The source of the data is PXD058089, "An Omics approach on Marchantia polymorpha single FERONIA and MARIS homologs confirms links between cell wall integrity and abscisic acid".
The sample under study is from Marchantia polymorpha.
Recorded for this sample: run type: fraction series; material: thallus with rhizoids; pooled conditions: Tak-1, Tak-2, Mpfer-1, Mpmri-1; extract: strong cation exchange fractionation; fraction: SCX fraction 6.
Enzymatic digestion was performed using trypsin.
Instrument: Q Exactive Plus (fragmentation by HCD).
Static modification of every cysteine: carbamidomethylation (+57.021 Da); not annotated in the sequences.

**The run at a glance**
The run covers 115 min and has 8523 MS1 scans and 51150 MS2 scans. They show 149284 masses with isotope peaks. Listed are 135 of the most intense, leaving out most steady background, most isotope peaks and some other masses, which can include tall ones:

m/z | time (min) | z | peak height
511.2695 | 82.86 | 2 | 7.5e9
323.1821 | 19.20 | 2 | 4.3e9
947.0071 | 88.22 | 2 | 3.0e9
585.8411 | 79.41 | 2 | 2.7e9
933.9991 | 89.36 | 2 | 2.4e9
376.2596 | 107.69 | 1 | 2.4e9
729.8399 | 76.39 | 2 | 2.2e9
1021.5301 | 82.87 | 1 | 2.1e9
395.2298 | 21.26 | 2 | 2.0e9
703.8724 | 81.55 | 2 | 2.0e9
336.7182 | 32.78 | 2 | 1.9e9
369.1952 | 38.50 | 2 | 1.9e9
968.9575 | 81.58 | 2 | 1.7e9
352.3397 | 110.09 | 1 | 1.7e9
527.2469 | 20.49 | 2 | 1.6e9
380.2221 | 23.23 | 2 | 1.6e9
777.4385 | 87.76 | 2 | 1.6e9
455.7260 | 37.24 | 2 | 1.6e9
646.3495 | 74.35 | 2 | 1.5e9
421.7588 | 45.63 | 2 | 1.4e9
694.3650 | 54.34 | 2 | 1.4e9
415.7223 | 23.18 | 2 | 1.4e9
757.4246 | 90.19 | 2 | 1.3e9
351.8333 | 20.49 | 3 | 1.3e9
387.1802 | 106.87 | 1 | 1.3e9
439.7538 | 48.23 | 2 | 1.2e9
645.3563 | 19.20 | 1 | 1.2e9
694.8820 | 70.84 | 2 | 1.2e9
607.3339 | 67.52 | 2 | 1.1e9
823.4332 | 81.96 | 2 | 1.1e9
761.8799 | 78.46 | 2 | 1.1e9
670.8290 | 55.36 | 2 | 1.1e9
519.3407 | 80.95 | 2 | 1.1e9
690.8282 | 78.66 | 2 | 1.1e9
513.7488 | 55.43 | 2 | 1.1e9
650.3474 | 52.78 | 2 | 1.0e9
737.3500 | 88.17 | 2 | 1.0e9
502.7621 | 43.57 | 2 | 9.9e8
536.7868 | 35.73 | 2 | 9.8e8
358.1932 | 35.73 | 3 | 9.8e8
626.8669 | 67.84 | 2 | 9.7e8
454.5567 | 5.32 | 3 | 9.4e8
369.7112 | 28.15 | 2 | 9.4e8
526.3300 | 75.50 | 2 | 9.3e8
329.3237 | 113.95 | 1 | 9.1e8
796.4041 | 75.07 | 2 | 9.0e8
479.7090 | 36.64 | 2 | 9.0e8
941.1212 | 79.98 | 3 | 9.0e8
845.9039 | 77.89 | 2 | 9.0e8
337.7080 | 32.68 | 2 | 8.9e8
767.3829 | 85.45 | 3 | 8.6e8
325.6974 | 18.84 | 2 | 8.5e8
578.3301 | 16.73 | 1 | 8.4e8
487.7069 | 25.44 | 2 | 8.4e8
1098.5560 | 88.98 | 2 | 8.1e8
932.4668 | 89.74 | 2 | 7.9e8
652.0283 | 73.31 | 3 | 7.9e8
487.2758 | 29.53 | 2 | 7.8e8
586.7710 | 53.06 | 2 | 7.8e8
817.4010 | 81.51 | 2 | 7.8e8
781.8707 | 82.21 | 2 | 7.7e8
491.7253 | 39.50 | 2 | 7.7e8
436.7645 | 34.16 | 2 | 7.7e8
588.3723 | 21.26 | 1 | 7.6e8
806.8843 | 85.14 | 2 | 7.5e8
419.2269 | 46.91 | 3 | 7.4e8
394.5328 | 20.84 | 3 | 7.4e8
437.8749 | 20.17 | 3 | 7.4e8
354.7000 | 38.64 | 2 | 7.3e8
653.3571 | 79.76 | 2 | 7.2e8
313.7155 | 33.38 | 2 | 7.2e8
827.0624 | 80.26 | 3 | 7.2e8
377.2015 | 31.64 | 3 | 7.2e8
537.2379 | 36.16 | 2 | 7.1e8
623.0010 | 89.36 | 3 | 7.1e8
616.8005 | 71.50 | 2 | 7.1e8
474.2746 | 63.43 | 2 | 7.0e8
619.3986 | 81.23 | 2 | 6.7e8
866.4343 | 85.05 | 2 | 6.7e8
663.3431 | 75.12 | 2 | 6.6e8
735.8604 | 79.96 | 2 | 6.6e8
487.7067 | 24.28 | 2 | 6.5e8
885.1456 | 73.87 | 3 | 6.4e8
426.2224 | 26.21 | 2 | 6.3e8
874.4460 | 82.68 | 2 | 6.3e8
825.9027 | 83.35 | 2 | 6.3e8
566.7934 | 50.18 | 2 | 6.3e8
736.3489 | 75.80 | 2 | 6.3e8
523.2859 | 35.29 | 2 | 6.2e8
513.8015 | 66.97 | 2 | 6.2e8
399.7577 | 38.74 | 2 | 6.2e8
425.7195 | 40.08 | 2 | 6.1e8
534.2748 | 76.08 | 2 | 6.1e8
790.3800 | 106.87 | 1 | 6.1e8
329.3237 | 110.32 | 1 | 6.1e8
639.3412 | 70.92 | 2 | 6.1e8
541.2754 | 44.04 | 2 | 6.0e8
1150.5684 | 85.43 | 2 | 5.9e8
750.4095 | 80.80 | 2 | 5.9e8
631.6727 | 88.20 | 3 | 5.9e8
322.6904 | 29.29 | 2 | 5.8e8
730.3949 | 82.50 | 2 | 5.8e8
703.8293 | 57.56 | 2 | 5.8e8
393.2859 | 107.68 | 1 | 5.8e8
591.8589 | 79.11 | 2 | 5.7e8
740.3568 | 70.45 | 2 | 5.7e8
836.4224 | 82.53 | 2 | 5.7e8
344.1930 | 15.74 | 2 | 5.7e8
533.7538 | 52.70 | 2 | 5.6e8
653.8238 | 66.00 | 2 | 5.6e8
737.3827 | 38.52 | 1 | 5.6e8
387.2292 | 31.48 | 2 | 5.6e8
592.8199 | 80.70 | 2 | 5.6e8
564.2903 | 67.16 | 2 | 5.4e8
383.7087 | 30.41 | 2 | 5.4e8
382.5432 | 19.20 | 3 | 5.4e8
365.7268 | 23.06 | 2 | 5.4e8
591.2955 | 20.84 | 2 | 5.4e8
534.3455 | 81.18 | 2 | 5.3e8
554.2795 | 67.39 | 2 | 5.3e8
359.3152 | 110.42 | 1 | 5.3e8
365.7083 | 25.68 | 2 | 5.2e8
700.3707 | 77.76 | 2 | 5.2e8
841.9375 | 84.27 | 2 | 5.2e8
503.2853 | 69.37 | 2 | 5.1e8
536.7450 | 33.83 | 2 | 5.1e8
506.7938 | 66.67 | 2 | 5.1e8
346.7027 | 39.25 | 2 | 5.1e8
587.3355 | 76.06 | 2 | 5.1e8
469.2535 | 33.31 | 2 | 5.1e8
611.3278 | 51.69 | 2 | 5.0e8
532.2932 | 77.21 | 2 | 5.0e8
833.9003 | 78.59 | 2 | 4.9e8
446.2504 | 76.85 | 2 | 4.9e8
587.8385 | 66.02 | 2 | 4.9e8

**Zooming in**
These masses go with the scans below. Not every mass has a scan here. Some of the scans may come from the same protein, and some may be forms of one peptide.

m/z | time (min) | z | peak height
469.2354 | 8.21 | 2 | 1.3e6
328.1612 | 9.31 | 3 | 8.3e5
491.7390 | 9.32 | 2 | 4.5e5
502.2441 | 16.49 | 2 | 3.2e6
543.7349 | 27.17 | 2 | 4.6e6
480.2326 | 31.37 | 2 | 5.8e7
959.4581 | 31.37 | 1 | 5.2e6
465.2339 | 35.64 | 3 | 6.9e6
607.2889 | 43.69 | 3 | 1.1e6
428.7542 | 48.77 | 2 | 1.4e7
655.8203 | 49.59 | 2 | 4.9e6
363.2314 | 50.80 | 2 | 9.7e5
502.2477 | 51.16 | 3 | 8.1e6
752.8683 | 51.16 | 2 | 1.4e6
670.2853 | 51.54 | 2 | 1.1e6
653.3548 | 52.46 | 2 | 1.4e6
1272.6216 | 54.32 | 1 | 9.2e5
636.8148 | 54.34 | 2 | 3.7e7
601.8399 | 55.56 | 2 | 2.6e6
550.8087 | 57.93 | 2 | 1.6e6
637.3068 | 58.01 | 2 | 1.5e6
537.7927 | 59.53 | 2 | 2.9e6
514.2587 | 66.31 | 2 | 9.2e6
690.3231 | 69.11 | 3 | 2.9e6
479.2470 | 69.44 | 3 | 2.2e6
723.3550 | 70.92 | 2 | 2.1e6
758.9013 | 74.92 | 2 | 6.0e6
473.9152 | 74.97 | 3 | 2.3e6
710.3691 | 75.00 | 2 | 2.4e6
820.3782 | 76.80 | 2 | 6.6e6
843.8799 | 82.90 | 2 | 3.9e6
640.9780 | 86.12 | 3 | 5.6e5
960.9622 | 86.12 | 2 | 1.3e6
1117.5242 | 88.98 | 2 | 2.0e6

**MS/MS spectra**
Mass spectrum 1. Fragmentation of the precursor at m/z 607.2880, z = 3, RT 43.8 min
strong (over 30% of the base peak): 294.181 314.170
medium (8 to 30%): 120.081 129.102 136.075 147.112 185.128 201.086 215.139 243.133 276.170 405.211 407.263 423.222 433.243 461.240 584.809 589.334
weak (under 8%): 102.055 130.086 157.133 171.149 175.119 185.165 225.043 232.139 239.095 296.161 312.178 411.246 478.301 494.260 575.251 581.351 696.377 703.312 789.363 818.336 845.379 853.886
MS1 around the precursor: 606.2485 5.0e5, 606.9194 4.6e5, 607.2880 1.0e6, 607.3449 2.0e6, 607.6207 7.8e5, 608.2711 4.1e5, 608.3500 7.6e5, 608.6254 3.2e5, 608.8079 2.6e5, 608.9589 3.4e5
Putative IDs:
#1 IEEM(ox)LKEIDQNNDGR [high]
From: non-specific serine/threonine protein kinase (AXG93_725s1170, A0A176WDV6)
What each peak is:
- 215.14: a2
- 243.13: b2
- 232.14: y2
- 789.36: y13^2
- 175.12: y1
- 575.25: y5
- 703.31: y6
- 853.89: y14^2
- 818.34: y7
- 102.06: Imm-E
- 845.38: y14-17^2

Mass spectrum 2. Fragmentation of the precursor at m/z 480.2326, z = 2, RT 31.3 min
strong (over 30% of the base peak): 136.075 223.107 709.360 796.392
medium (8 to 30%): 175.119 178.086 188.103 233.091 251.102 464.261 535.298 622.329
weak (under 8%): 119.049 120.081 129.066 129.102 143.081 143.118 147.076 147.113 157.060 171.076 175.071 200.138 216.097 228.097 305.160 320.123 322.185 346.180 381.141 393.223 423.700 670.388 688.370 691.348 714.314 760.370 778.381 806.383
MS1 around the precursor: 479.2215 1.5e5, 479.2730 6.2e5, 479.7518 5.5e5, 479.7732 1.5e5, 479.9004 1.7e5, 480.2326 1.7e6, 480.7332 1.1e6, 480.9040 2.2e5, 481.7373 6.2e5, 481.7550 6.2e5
Putative IDs:
#1 YSSSAAAFR [very high]
From: a variant or close relative of ADP/ATP translocase (Mp_5g16740, A0AAF6BJ23)
What each peak is:
- 136.08: Imm-Y
- 709.36: y7
- 796.39: y8
- 223.11: a2
- 464.26: y4
- 622.33: y6
- 535.30: y5
- 251.10: b2
- 175.12: y1
- 233.09: b2-18
- 393.22: y3
- 143.08: internal AA
- 778.38: y8-18
- 346.18: y7-18^2
- 305.16: y2-17
- 320.12: b3-18
- 322.19: y2
- 157.06: internal SS-18
- 120.08: Imm-F
- 175.07: internal SS
- 147.08: internal SS-28
- 691.35: y7-18

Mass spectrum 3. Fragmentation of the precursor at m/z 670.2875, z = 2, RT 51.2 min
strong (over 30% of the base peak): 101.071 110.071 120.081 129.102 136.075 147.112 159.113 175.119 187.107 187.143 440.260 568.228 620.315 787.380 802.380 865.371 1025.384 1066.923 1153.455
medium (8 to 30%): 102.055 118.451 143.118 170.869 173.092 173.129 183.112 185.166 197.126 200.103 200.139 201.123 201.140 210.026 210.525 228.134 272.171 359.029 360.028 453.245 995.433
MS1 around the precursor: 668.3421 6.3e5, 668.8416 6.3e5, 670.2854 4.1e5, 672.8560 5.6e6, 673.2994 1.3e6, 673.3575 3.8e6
Putative IDs: no peptide assigned

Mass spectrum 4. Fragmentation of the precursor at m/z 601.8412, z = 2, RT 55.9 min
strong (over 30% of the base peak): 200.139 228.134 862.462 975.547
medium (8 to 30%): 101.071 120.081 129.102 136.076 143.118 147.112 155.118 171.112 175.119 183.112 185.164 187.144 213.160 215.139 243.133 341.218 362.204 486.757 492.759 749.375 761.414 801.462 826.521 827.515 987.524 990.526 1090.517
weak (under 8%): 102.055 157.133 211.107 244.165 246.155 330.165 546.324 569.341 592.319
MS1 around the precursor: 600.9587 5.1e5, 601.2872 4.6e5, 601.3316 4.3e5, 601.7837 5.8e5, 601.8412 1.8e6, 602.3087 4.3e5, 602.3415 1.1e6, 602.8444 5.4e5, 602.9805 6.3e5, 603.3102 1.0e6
Putative IDs:
#1 IVQISSSIEAR [high]
From: Glycoside hydrolase family 31 N-terminal domain-containing protein (Mp_6g12330, A0AAF6BR72)
What each peak is:
- 862.46: y8
- 341.22: b3
- 749.38: y7
- 175.12: y1
- 185.16: a2
- 101.07: Imm-Q
- 990.53: y9
- 486.76: y9-18^2
- 213.16: b2
- 330.17: internal SIE
- 102.06: Imm-E
- 246.16: y2
Another precursor seems to contribute: NILTSQALASGK, 2+, precursor 601.84. Ions: y1 147.11, b2 228.13, y4 362.20, y6 546.32, y8 761.41, y10 975.55

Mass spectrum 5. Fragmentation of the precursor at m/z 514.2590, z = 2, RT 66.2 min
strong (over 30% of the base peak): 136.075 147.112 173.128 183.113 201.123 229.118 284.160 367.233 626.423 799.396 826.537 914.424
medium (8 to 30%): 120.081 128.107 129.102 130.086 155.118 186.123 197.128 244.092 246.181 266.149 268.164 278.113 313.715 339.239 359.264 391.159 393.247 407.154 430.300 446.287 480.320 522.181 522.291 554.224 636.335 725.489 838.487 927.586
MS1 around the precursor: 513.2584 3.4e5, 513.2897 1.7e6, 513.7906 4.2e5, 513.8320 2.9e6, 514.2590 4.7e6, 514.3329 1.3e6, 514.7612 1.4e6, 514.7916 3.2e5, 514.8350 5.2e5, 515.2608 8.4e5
Putative IDs:
#1 IDYNEFVK [very high]
From: non-specific serine/threonine protein kinase (AXG93_725s1170, A0A176WDV6)
What each peak is:
- 914.42: y7
- 201.12: a2
- 799.40: y6
- 136.08: Imm-Y
- 229.12: b2
- 147.11: y1
- 636.34: y5
- 129.10: y1-18
- 393.25: y3
- 522.18: internal DYNE
- 407.15: internal YNE
- 391.16: internal NEF
- 130.09: y1-17
- 246.18: y2
- 522.29: y4
- 244.09: internal NE
- 120.08: Imm-F
- 554.22: internal YNEF
- 278.11: internal YN
Another precursor seems to contribute: VTTVPVAVLK, 2+, precursor 513.83. Ions: y3 359.26, y4 430.30, y6 626.42, y7 725.49, y8 826.54, y9 927.59

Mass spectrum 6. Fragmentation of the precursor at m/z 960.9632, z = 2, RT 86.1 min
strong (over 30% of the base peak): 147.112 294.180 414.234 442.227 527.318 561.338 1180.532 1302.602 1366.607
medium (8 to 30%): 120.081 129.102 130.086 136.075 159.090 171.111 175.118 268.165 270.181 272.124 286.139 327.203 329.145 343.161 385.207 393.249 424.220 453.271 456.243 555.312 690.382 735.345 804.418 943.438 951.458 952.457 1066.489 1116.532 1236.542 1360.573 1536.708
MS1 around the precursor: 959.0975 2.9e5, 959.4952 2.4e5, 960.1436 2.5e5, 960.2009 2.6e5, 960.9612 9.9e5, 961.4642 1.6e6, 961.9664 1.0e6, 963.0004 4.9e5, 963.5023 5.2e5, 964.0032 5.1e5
Putative IDs:
#1 IGVDGIWNDM(ox)NEPAVFK [very high]
From: Glycoside hydrolase family 31 N-terminal domain-containing protein (Mp_6g12330, A0AAF6BR72)
What each peak is:
- 561.34: y5
- 1366.61: y11
- 294.18: y2
- 1180.53: y10
- 1302.60: y11-64
- 442.23: b5
- 414.23: a5
- 527.32: a6
- 147.11: y1
- 385.21: b4
- 129.10: y1-18
- 1116.53: y10-64
- 952.46: precursor-17^2
- 171.11: b2
- 120.08: Imm-F
- 1066.49: y9
- 555.31: b6
- 286.14: internal DGI
- 951.46: y8
- 159.09: Imm-W
- 329.15: internal GVDG
- 1536.71: y13
- 393.25: y3
- 1360.57: b12
- 130.09: y1-17
- 268.17: internal PAV
- 804.42: y7
- 272.12: internal GVD
- 690.38: y6
- 424.22: b5-18
- 270.18: b3

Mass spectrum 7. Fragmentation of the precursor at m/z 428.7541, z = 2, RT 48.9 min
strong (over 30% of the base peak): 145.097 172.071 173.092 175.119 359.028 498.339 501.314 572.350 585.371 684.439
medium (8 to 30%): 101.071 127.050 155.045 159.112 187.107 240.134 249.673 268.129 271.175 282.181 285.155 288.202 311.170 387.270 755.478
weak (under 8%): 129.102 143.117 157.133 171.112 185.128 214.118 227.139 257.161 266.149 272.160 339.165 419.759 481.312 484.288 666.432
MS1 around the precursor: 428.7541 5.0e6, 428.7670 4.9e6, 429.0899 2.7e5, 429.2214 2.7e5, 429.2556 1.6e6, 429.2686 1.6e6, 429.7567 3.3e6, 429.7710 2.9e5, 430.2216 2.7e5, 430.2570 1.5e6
Putative IDs:
#1 GNLANVLR [very high]
From: ADP/ATP translocase (Mp_5g16740, A0AAF6BJ23)
What each peak is:
- 572.35: y5
- 501.31: y4
- 172.07: b2
- 175.12: y1
- 155.05: b2-17
- 285.16: b3
- 288.20: y2
- 387.27: y3
- 268.13: b3-17
- 271.18: y2-17
- 339.17: b4-17
- 484.29: y4-17
- 257.16: a3
Another precursor seems to contribute: TAVSPLLR, 2+, precursor 428.77. Ions: b2 173.09, b3 272.16, y4 498.34, y5 585.37, y6 684.44, y7 755.48

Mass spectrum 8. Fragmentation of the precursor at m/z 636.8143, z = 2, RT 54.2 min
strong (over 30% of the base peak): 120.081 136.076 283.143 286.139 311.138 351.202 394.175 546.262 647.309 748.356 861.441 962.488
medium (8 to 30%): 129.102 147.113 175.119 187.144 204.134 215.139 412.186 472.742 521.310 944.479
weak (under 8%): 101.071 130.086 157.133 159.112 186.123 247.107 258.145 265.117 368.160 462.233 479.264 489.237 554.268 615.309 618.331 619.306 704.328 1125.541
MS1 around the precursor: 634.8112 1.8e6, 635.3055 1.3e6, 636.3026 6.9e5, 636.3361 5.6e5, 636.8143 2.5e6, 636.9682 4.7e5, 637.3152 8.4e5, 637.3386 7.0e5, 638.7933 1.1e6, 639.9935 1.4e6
Putative IDs:
#1 FYTLTTGANER [very high]
From: PsbP C-terminal domain-containing protein (AXG93_698s1060, A0A176VFK9)
What each peak is:
- 748.36: y7
- 283.14: a2
- 962.49: y9
- 120.08: Imm-F
- 136.08: Imm-Y
- 647.31: y6
- 861.44: y8
- 311.14: b2
- 394.18: b3-18
- 546.26: y5
- 412.19: b3
- 187.14: internal TL-28
- 175.12: y1
- 472.74: y9-18^2
- 215.14: internal TL
- 944.48: y9-18
- 265.12: internal YT
- 489.24: y4
- 1125.54: y10
- 247.11: internal YT-18

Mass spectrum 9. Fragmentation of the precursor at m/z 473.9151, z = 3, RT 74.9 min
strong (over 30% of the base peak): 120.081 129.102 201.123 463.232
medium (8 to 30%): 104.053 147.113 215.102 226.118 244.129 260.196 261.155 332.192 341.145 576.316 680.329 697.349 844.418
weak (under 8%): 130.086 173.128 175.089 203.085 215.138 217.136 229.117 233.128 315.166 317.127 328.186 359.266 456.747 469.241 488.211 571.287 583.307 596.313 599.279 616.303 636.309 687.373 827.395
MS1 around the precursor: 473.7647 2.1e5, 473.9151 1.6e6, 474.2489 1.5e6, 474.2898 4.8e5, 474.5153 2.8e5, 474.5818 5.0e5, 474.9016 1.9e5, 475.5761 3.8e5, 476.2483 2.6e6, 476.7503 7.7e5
Putative IDs:
#1 DLKPENFLMANK [very high]
From: non-specific serine/threonine protein kinase (AXG93_725s1170, A0A176WDV6)
What each peak is:
- 120.08: Imm-F
- 463.23: y4
- 129.10: y1-18
- 201.12: a2
- 147.11: y1
- 261.16: y2
- 332.19: y3
- 576.32: y5
- 697.35: b6
- 844.42: b7
- 341.15: internal PEN
- 244.13: y2-17
- 104.05: Imm-M
- 680.33: b6-17
- 229.12: b2
- 130.09: y1-17
- 583.31: b5
- 596.31: y10^2
- 488.21: internal PENF
- 203.09: internal MA
- 827.40: b7-17
- 571.29: b10-18^2
- 317.13: internal MAN
- 315.17: y3-17
- 175.09: internal MA-28
- 469.24: internal KPEN

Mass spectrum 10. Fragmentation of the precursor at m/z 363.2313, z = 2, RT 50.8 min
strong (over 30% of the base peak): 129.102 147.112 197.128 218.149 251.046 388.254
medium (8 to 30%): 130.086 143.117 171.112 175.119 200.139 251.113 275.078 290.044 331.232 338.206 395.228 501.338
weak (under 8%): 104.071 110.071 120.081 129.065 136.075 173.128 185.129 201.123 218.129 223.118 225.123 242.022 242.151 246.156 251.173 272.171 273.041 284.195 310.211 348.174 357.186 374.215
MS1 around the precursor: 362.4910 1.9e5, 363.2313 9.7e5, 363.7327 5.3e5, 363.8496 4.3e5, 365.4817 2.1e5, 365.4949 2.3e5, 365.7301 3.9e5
Putative IDs:
#1 SLPPLAK [low]
From: RNA polymerase II transcription factor B subunit 2 (AXG93_2015s1290, A0A176W2Z2), if the peptide is right
What each peak is:
- 218.15: y2
- 147.11: y1
- 129.10: y1-18
- 130.09: y1-17
- 200.14: y2-18
- 395.23: b4
- 331.23: y3
- 201.12: b2
- 173.13: a2

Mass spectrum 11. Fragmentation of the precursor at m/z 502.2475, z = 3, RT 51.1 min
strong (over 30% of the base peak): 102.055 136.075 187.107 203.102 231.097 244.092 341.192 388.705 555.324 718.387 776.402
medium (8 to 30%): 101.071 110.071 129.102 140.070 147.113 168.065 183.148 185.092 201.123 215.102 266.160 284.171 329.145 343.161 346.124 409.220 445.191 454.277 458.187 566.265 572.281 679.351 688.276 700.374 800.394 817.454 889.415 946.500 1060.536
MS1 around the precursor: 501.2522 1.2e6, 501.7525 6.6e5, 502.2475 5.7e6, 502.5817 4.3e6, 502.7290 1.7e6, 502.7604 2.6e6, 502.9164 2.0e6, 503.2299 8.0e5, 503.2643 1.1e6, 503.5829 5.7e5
Putative IDs:
#1 TEDVNEVYTLGHK [very high]
From: non-specific serine/threonine protein kinase (AXG93_725s1170, A0A176WDV6)
What each peak is:
- 718.39: y6
- 203.10: a2
- 136.08: Imm-Y
- 187.11: internal DV-28
- 555.32: y5
- 244.09: internal NE
- 231.10: b2
- 102.06: Imm-E
- 341.19: y3
- 817.45: y7
- 454.28: y4
- 688.28: b6
- 346.12: b3
- 1060.54: y9
- 284.17: y2
- 110.07: Imm-H
- 343.16: internal VNE
- 129.10: y1-18
- 215.10: internal DV
- 946.50: y8
- 409.22: internal TLGH
- 458.19: internal EDVN
- 700.37: y6-18
- 147.11: y1
- 445.19: b4
- 329.15: internal DVN
- 266.16: y2-18

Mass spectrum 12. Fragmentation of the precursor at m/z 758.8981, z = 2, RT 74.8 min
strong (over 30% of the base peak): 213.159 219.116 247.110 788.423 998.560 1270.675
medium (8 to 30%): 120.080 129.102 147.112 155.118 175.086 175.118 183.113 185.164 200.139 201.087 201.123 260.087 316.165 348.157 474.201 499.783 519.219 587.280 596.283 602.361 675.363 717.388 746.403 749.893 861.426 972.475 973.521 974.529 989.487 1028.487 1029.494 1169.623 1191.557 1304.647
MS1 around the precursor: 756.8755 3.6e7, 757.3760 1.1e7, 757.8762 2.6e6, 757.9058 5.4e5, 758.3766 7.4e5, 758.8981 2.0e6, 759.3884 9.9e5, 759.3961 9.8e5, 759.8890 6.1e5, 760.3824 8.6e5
Putative IDs:
#1 M(ox)VTGNPIADSVLQR [high]
From: non-specific serine/threonine protein kinase (AXG93_725s1170, A0A176WDV6)
What each peak is:
- 998.56: y9
- 219.12: a2
- 247.11: b2
- 1270.68: y12
- 213.16: internal VL
- 788.42: y7
- 1169.62: y11
- 185.16: internal VL-28
- 175.12: y1
- 602.36: y5
- 348.16: b3
- 717.39: y6
- 499.78: y9^2
- 183.11: b2-64
- 519.22: b5
- 201.12: internal VT
- 749.89: precursor-18^2

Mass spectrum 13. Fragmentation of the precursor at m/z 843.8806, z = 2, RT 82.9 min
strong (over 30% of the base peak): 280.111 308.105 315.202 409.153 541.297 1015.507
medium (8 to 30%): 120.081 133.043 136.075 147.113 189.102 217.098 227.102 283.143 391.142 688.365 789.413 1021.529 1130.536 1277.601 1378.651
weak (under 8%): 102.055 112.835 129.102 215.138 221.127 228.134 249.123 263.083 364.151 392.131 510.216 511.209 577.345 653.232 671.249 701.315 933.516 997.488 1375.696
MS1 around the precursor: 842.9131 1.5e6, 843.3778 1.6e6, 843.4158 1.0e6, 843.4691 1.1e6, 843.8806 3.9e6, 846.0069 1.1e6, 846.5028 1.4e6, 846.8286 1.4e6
Putative IDs:
#1 CFTFDPETFPEPAK selected as M+1 [very high]
From: Glycoside hydrolase family 31 N-terminal domain-containing protein (Mp_6g12330, A0AAF6BR72)
What each peak is:
- 280.11: a2
- 1015.51: y9
- 308.11: b2
- 409.15: b3
- 541.30: y5
- 315.20: y3
- 1378.65: y12
- 391.14: b3-18
- 1130.54: y10
- 120.08: Imm-F
- 1277.60: y11
- 688.37: y6
- 133.04: a1
- 147.11: y1
- 789.41: y7
- 227.10: internal PE
- 671.25: b5
- 249.12: internal FT
- 364.15: internal TFD
- 221.13: internal FT-28
- 129.10: y1-18
- 653.23: b5-18
- 102.06: Imm-E
- 701.32: internal PETFPE
- 997.49: y9-18

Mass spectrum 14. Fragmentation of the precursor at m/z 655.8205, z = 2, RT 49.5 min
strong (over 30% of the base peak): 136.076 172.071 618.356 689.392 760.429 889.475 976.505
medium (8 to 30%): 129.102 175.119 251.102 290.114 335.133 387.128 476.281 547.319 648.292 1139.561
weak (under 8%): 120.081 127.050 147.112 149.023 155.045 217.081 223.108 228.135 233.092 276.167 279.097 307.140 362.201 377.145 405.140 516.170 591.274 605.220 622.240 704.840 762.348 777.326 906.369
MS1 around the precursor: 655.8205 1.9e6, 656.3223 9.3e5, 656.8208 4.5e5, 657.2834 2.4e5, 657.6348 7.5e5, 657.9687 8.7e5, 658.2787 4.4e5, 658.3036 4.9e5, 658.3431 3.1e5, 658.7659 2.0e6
Putative IDs:
#1 GNYSEAAAASLTR [very high]
From: non-specific serine/threonine protein kinase (AXG93_725s1170, A0A176WDV6)
What each peak is:
- 136.08: Imm-Y
- 760.43: y8
- 976.51: y10
- 689.39: y7
- 618.36: y6
- 172.07: b2
- 889.48: y9
- 547.32: y5
- 476.28: y4
- 335.13: b3
- 175.12: y1
- 251.10: internal YS
- 1139.56: y11
- 233.09: internal YS-18
- 276.17: y2
- 155.05: b2-17
- 307.14: a3
- 405.14: b4-17
- 605.22: b6-17
- 217.08: internal SE
- 223.11: internal YS-28
- 622.24: b6

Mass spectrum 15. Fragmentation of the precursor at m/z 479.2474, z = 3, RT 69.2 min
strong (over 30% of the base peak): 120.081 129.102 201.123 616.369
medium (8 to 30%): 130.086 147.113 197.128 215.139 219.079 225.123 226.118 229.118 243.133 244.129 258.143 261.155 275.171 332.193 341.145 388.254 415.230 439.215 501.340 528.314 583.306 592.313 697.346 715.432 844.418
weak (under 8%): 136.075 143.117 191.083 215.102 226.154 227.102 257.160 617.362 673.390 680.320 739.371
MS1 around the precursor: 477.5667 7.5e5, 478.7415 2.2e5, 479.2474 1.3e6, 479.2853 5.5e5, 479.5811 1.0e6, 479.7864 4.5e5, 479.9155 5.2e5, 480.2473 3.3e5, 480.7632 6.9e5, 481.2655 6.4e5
Compared with scan 9, this peptide measures about 16.00 Da heavier. The peaks in common include that scan's b2, b5, b6, b7, y1, y2 and y3. Moved by the same mass: that scan's y5 to 592.31.
Putative IDs:
#1 DLKPENFLM(ox)ANK [very high]
From: non-specific serine/threonine protein kinase (AXG93_725s1170, A0A176WDV6)
What each peak is:
- 120.08: Imm-F
- 129.10: y1-18
- 201.12: a2
- 697.35: b6
- 415.23: y4-64
- 147.11: y1
- 592.31: y5
- 261.16: y2
- 528.31: y5-64
- 332.19: y3
- 229.12: b2
- 844.42: b7
- 341.15: internal PEN
- 130.09: y1-17
- 583.31: b5
- 219.08: internal M(ox)A
- 244.13: y2-17
- 680.32: b6-17
- 739.37: y6
- 226.15: internal KP
- 191.08: internal M(ox)A-28
- 227.10: internal PE

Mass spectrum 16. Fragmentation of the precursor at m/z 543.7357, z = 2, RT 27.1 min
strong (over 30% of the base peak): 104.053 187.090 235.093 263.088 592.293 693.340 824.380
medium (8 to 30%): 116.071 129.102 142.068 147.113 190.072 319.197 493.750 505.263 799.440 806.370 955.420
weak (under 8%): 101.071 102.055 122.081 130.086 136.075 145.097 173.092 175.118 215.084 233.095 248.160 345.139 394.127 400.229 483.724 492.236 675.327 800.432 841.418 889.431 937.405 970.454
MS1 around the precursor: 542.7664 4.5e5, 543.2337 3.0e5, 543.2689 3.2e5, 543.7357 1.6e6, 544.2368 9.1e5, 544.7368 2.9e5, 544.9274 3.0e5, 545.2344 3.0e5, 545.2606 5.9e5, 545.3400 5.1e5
Putative IDs:
#1 MMMTSGEATK [very high]
From: ADP/ATP translocase (Mp_5g16740, A0AAF6BJ23)
What each peak is:
- 824.38: y8
- 235.09: a2
- 104.05: Imm-M
- 693.34: y7
- 263.09: b2
- 592.29: y6
- 955.42: y9
- 147.11: y1
- 129.10: y1-18
- 319.20: y3
- 505.26: y5
- 806.37: y8-18
- 248.16: y2
- 130.09: y1-17
- 215.08: internal MT-18
- 173.09: internal AT
- 345.14: internal SGEA
- 675.33: y7-18
- 937.41: y9-18
- 233.10: internal MT
- 394.13: b3
- 102.06: Imm-E
- 145.10: internal AT-28

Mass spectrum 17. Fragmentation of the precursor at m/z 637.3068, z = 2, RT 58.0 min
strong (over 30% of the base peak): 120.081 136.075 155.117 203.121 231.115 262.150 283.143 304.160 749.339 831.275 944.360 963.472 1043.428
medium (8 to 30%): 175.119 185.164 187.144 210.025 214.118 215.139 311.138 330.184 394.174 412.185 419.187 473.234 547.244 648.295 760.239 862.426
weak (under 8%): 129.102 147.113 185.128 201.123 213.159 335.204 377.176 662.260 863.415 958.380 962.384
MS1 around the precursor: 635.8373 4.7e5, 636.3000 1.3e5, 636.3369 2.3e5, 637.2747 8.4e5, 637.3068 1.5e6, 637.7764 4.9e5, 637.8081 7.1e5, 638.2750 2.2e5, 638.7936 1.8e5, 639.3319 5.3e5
Compared with scan 8, this peptide measures about 0.98 Da heavier. Shared peaks include that scan's b2, b3 and y1. Moved by the same mass: that scan's y5 to 547.24, y6 to 648.30, y7 to 749.34, y8 to 862.43, y9 to 963.47.
Putative IDs:
#1 FYTLTTGAN(deam)ER [very high]
From: PsbP C-terminal domain-containing protein (AXG93_698s1060, A0A176VFK9)
What each peak is:
- 304.16: y2
- 283.14: a2
- 136.08: Imm-Y
- 120.08: Imm-F
- 749.34: y7
- 963.47: y9
- 311.14: b2
- 175.12: y1
- 648.30: y6
- 412.19: b3
- 862.43: y8
- 547.24: y5
- 394.17: b3-18
- 473.23: y9-18^2
- 215.14: internal TL
- 187.14: internal TL-28
- 419.19: y3

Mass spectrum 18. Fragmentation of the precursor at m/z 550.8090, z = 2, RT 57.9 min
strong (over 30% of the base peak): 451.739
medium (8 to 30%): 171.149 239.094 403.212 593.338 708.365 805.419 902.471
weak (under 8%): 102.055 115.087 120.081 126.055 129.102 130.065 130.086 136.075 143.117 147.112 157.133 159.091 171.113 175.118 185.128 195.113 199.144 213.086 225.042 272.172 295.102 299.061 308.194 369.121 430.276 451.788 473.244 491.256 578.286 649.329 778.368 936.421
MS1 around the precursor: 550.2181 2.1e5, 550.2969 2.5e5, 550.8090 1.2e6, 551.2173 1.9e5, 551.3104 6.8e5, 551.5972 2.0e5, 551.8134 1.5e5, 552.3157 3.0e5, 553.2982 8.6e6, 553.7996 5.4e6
Putative IDs:
#1 VVPPDYAAIR [very high]
From: FYVE-type domain-containing protein (AXG93_4225s1140, A0A176WT87)
What each peak is:
- 451.74: y8^2
- 805.42: y7
- 403.21: y7^2
- 902.47: y8
- 171.15: a2
- 708.37: y6
- 593.34: y5
- 175.12: y1
- 199.14: b2
- 136.08: Imm-Y
- 213.09: internal PD
- 185.13: internal AI
- 195.11: internal PP
- 157.13: internal AI-28
- 430.28: y4

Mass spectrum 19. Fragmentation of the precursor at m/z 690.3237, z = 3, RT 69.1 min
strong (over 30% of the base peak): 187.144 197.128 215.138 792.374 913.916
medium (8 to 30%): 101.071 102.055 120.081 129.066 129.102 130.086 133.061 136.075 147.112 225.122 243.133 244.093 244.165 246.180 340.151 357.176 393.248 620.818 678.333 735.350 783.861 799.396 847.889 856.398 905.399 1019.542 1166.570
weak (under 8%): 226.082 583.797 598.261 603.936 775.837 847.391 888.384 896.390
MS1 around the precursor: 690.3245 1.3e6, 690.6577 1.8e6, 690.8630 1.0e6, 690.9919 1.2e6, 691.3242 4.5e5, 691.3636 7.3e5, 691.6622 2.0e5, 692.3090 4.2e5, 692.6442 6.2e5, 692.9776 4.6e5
Against scan 5, the neutral mass is about 1041.45 Da heavier. Recurring here: that scan's y1, y2, y3 and y6.
Putative IDs:
#1 EIDQNNDGRIDYNEFVK [very high]
From: non-specific serine/threonine protein kinase (AXG93_725s1170, A0A176WDV6)
What each peak is:
- 215.14: a2
- 913.92: y15^2
- 197.13: y3^2
- 792.37: y13^2
- 147.11: y1
- 847.89: y14-17^2
- 735.35: y12^2
- 620.82: y10^2
- 120.08: Imm-F
- 225.12: b2-18
- 856.40: y14^2
- 244.09: internal DQ
- 130.09: y1-17
- 799.40: y6
- 129.10: y1-18
- 136.08: Imm-Y
- 246.18: y2
- 678.33: y11^2
- 340.15: b3-18
- 102.06: a1
- 101.07: Imm-Q
- 783.86: y13-17^2
- 1166.57: y9-17
- 905.40: y15-17^2
- 393.25: y3
- 357.18: internal IDQ
- 243.13: b2
- 847.39: y14-18^2
- 583.80: y9-17^2

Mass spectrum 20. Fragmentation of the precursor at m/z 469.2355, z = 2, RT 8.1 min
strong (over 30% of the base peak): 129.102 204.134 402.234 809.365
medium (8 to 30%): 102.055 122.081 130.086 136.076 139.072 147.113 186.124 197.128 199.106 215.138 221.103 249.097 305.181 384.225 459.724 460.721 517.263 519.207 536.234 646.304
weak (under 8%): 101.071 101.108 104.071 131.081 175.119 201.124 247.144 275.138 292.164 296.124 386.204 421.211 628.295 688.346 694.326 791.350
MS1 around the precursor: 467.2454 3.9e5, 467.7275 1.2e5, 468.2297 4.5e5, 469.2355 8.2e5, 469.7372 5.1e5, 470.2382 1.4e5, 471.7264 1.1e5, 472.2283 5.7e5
Putative IDs:
#1 KYEDPTGK [very high]
From: Strictosidine synthase conserved region domain-containing protein (AXG93_1593s1400, A0A176WNJ3)
What each peak is:
- 129.10: y1-18
- 402.23: y4
- 809.37: y7
- 204.13: y2
- 147.11: y1
- 536.23: b4
- 460.72: precursor-17^2
- 130.09: y1-17
- 646.30: y6
- 305.18: y3
- 519.21: b4-17
- 102.06: Imm-E
- 186.12: y2-18
- 136.08: Imm-Y
- 517.26: y5
- 384.23: y4-18
- 199.11: internal PT
- 101.11: a1
- 292.16: b2
- 791.35: b7
- 421.21: b3
- 275.14: b2-17
- 628.30: y6-18

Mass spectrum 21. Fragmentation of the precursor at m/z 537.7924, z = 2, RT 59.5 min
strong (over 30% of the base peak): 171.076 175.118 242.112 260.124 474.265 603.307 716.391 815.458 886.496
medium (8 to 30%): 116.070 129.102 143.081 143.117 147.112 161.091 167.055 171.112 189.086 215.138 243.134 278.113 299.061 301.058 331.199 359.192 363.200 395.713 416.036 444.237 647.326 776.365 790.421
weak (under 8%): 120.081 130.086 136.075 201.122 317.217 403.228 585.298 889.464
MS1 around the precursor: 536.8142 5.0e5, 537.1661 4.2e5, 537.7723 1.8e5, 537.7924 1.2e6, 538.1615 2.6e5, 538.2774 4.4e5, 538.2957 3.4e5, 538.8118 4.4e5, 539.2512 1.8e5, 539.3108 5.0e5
Putative IDs:
#1 STAVLEAIDR [very high]
From: Uncharacterized protein (AXG93_1278s1120, A0A176WS35)
What each peak is:
- 716.39: y6
- 242.11: b3-18
- 603.31: y5
- 886.50: y8
- 815.46: y7
- 171.08: b2-18
- 474.27: y4
- 175.12: y1
- 260.12: b3
- 143.12: internal AV-28
- 161.09: a2
- 189.09: b2
- 359.19: b4
- 171.11: internal AV
- 331.20: a4
- 215.14: internal LE-28
- 243.13: internal LE
- 403.23: y3
- 585.30: y5-18

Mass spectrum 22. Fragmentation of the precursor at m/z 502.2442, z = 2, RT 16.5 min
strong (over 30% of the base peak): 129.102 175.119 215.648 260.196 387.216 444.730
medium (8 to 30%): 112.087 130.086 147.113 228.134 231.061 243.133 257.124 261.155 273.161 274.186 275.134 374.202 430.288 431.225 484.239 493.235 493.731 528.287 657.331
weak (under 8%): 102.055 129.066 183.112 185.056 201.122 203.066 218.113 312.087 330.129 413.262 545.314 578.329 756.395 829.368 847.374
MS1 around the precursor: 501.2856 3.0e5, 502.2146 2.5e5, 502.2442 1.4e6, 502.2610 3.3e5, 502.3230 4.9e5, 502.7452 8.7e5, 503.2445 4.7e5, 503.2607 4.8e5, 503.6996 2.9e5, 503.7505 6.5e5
Putative IDs:
#1 DDVEDVRR [very high]
From: non-specific serine/threonine protein kinase (AXG93_725s1170, A0A176WDV6)
What each peak is:
- 387.22: y6^2
- 444.73: y7^2
- 175.12: y1
- 657.33: y5-17
- 231.06: b2
- 528.29: y4-17
- 493.73: precursor-17^2
- 493.24: precursor-18^2
- 273.16: y4^2
- 112.09: Imm-R-17
- 430.29: y3
- 330.13: b3
- 829.37: b7
- 545.31: y4
- 203.07: a2
- 756.40: y6-17
- 102.06: Imm-E
- 413.26: y3-17

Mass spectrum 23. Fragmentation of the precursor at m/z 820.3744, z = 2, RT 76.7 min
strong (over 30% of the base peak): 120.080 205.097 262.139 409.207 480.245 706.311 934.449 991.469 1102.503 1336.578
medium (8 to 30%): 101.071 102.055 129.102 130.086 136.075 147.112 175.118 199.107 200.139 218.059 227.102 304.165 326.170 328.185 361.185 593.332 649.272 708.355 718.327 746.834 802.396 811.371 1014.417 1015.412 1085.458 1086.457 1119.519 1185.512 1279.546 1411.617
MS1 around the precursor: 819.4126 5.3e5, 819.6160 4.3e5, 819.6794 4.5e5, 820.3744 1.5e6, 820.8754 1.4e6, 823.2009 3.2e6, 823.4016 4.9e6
Putative IDs:
#1 FGVGCQGPEDIAFDK [very high]
From: Strictosidine synthase conserved region domain-containing protein (AXG93_1593s1400, A0A176WNJ3)
What each peak is:
- 991.47: y9
- 1336.58: y12
- 480.25: y4
- 934.45: y8
- 205.10: b2
- 262.14: y2
- 1102.50: y10-17
- 120.08: Imm-F
- 409.21: y3
- 147.11: y1
- 129.10: y1-18
- 227.10: internal PE
- 593.33: y5
- 811.37: precursor-18^2
- 304.17: b3
- 101.07: Imm-Q
- 1279.55: y11
- 218.06: internal GC
- 1119.52: y10
- 649.27: b6
- 746.83: y14^2
- 199.11: internal PE-28
- 708.36: y6
- 361.19: b4
- 718.33: y13^2
- 130.09: y1-17
- 102.06: Imm-E

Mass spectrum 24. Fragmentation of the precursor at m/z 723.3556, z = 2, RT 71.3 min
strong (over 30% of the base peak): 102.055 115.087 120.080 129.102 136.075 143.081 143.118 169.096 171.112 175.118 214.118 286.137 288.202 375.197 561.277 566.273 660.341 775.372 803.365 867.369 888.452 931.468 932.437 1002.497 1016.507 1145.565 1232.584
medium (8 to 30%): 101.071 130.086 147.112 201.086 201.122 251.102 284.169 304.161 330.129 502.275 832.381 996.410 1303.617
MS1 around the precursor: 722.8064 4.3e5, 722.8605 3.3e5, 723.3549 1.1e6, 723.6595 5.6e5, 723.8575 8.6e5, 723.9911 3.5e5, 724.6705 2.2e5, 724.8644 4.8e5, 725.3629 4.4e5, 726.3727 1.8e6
Putative IDs:
#1 AAASEQLDVWAER [very high]
From: SRP54-type proteins GTP-binding domain-containing protein (AXG93_2675s1060, A0A176VQK1)
What each peak is:
- 888.45: y7
- 775.37: y6
- 1016.51: y8
- 143.08: b2
- 561.28: y4
- 175.12: y1
- 1232.58: y10
- 1145.57: y9
- 660.34: y5
- 214.12: b3
- 115.09: a2
- 375.20: y3
- 102.06: Imm-E
- 101.07: Imm-Q
- 1303.62: y11
- 304.16: y2
- 201.09: internal AE

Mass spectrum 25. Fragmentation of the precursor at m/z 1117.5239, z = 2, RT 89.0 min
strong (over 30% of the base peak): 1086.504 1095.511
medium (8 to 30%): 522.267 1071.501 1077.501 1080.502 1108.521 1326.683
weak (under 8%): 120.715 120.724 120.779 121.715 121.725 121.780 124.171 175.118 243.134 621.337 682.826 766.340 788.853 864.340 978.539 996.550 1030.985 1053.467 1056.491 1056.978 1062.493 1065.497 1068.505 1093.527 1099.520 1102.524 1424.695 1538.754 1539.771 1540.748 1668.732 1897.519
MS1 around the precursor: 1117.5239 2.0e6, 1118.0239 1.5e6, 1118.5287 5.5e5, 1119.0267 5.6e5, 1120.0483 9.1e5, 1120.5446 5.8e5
Putative IDs: no confident match

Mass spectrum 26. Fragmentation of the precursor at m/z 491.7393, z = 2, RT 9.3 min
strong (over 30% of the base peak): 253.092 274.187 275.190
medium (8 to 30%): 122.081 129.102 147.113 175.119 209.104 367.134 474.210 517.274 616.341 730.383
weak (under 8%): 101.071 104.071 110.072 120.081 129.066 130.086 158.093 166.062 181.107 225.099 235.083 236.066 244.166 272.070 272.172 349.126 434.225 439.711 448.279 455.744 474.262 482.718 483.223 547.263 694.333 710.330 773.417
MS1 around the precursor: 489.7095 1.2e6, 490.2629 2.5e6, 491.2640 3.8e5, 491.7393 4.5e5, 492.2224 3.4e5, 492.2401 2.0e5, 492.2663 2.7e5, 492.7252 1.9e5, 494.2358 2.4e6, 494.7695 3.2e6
Putative IDs:
#1 DHNVAEAAR [very high]
From: WRKY domain-containing protein (AXG93_3671s1000, A0A176WIF8)
What each peak is:
- 253.09: b2
- 730.38: y7
- 175.12: y1
- 616.34: y6
- 517.27: y5
- 367.13: b3
- 483.22: precursor-17^2
- 110.07: Imm-H
- 225.10: a2
- 434.23: y8^2
- 158.09: y1-17
- 235.08: b2-18
- 349.13: b3-18

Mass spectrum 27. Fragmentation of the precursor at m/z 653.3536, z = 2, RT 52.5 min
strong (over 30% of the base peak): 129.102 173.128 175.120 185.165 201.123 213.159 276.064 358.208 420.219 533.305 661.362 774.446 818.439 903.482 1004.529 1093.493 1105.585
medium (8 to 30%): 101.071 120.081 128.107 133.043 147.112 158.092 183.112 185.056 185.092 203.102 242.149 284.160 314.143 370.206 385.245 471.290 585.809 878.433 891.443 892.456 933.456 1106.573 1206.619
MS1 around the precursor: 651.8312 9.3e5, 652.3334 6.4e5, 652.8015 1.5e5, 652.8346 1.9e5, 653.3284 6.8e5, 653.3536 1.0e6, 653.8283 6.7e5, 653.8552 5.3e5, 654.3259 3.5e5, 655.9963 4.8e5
Putative IDs:
#1 VTTTELQLGTSR [very high]
From: SRP54-type proteins GTP-binding domain-containing protein (AXG93_2675s1060, A0A176VQK1)
What each peak is:
- 774.45: y7
- 1105.59: y10
- 661.36: y6
- 420.22: y4
- 173.13: a2
- 1004.53: y9
- 903.48: y8
- 201.12: b2
- 533.31: y5
- 175.12: y1
- 183.11: b2-18
- 185.09: internal TT-18
- 101.07: Imm-Q
- 284.16: b3-18
- 242.15: internal LQ
- 1206.62: y11
- 158.09: y1-17
- 203.10: internal TT

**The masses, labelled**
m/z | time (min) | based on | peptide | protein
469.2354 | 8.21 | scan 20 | KYEDPTGK | Strictosidine synthase conserved region domain-containing protein (A0A176WNJ3)
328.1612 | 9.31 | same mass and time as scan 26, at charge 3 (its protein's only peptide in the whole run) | DHNVAEAAR | WRKY domain-containing protein (A0A176WIF8) (rests on one peptide)
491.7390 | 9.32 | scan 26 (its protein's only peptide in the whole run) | DHNVAEAAR | WRKY domain-containing protein (A0A176WIF8) (rests on one peptide)
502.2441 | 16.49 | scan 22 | DDVEDVRR | non-specific serine/threonine protein kinase (A0A176WDV6)
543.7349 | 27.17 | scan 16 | MMMTSGEATK | ADP/ATP translocase (A0AAF6BJ23)
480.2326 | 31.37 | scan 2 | YSSSAAAFR | a variant or close relative of ADP/ATP translocase (A0AAF6BJ23)
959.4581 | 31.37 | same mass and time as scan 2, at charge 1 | YSSSAAAFR | a variant or close relative of ADP/ATP translocase (A0AAF6BJ23)
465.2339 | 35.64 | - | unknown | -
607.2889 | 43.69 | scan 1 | IEEM(ox)LKEIDQNNDGR | non-specific serine/threonine protein kinase (A0A176WDV6)
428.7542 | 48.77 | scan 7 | GNLANVLR | ADP/ATP translocase (A0AAF6BJ23)
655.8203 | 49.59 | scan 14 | GNYSEAAAASLTR | non-specific serine/threonine protein kinase (A0A176WDV6)
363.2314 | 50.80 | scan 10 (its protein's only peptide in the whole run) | SLPPLAK (only a guess) | RNA polymerase II transcription factor B subunit 2 (A0A176W2Z2), if the peptide is right (rests on one peptide)
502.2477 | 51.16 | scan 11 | TEDVNEVYTLGHK | non-specific serine/threonine protein kinase (A0A176WDV6)
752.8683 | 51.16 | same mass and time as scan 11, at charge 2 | TEDVNEVYTLGHK | non-specific serine/threonine protein kinase (A0A176WDV6)
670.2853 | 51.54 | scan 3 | unknown | -
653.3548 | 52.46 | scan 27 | VTTTELQLGTSR | SRP54-type proteins GTP-binding domain-containing protein (A0A176VQK1)
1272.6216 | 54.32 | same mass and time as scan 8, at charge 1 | FYTLTTGANER | PsbP C-terminal domain-containing protein (A0A176VFK9)
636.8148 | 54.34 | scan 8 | FYTLTTGANER | PsbP C-terminal domain-containing protein (A0A176VFK9)
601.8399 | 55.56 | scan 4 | IVQISSSIEAR | Glycoside hydrolase family 31 N-terminal domain-containing protein (A0AAF6BR72)
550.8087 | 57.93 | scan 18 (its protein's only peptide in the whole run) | VVPPDYAAIR | FYVE-type domain-containing protein (A0A176WT87) (rests on one peptide)
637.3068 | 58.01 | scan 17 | FYTLTTGAN(deam)ER | PsbP C-terminal domain-containing protein (A0A176VFK9)
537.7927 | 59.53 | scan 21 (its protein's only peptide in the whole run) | STAVLEAIDR | Uncharacterized protein (A0A176WS35) (rests on one peptide)
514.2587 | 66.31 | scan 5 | IDYNEFVK | non-specific serine/threonine protein kinase (A0A176WDV6)
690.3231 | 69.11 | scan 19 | EIDQNNDGRIDYNEFVK | non-specific serine/threonine protein kinase (A0A176WDV6)
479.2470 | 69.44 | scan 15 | DLKPENFLM(ox)ANK | non-specific serine/threonine protein kinase (A0A176WDV6)
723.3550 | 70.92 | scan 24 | AAASEQLDVWAER | SRP54-type proteins GTP-binding domain-containing protein (A0A176VQK1)
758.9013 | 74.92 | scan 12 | M(ox)VTGNPIADSVLQR | non-specific serine/threonine protein kinase (A0A176WDV6)
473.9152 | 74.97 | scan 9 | DLKPENFLMANK | non-specific serine/threonine protein kinase (A0A176WDV6)
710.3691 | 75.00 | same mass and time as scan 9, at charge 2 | DLKPENFLMANK | non-specific serine/threonine protein kinase (A0A176WDV6)
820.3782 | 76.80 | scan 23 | FGVGCQGPEDIAFDK | Strictosidine synthase conserved region domain-containing protein (A0A176WNJ3)
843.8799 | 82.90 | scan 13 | CFTFDPETFPEPAK selected as M+1 | Glycoside hydrolase family 31 N-terminal domain-containing protein (A0AAF6BR72)
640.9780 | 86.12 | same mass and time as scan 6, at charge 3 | IGVDGIWNDM(ox)NEPAVFK | Glycoside hydrolase family 31 N-terminal domain-containing protein (A0AAF6BR72)
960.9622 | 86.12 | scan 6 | IGVDGIWNDM(ox)NEPAVFK | Glycoside hydrolase family 31 N-terminal domain-containing protein (A0AAF6BR72)
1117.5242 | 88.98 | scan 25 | unknown | -

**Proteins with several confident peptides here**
- Scans 1, 5, 9, 11, 12, 14, 15, 19 and 22: 8 peptides of non-specific serine/threonine protein kinase (AXG93_725s1170, A0A176WDV6). These scans cover residues 11-24, 26-38, 73-80, 127-139, 157-168 and 445-467 of its 476 residues.
- Scans 2, 7 and 16: 3 peptides of ADP/ATP translocase (Mp_5g16740, A0AAF6BJ23) or of its close relatives.
- Scans 4, 6 and 13: 3 peptides of Glycoside hydrolase family 31 N-terminal domain-containing protein (Mp_6g12330, A0AAF6BR72). These scans cover residues 341-354, 434-450 and 962-972 of its 1102 residues.
- Scans 20 and 23: 2 peptides of Strictosidine synthase conserved region domain-containing protein (AXG93_1593s1400, A0A176WNJ3). These scans cover residues 57-71 and 322-329 of its 412 residues.
- Scans 24 and 27: 2 peptides of SRP54-type proteins GTP-binding domain-containing protein (AXG93_2675s1060, A0A176VQK1). These scans cover residues 166-177 and 220-232 of its 381 residues.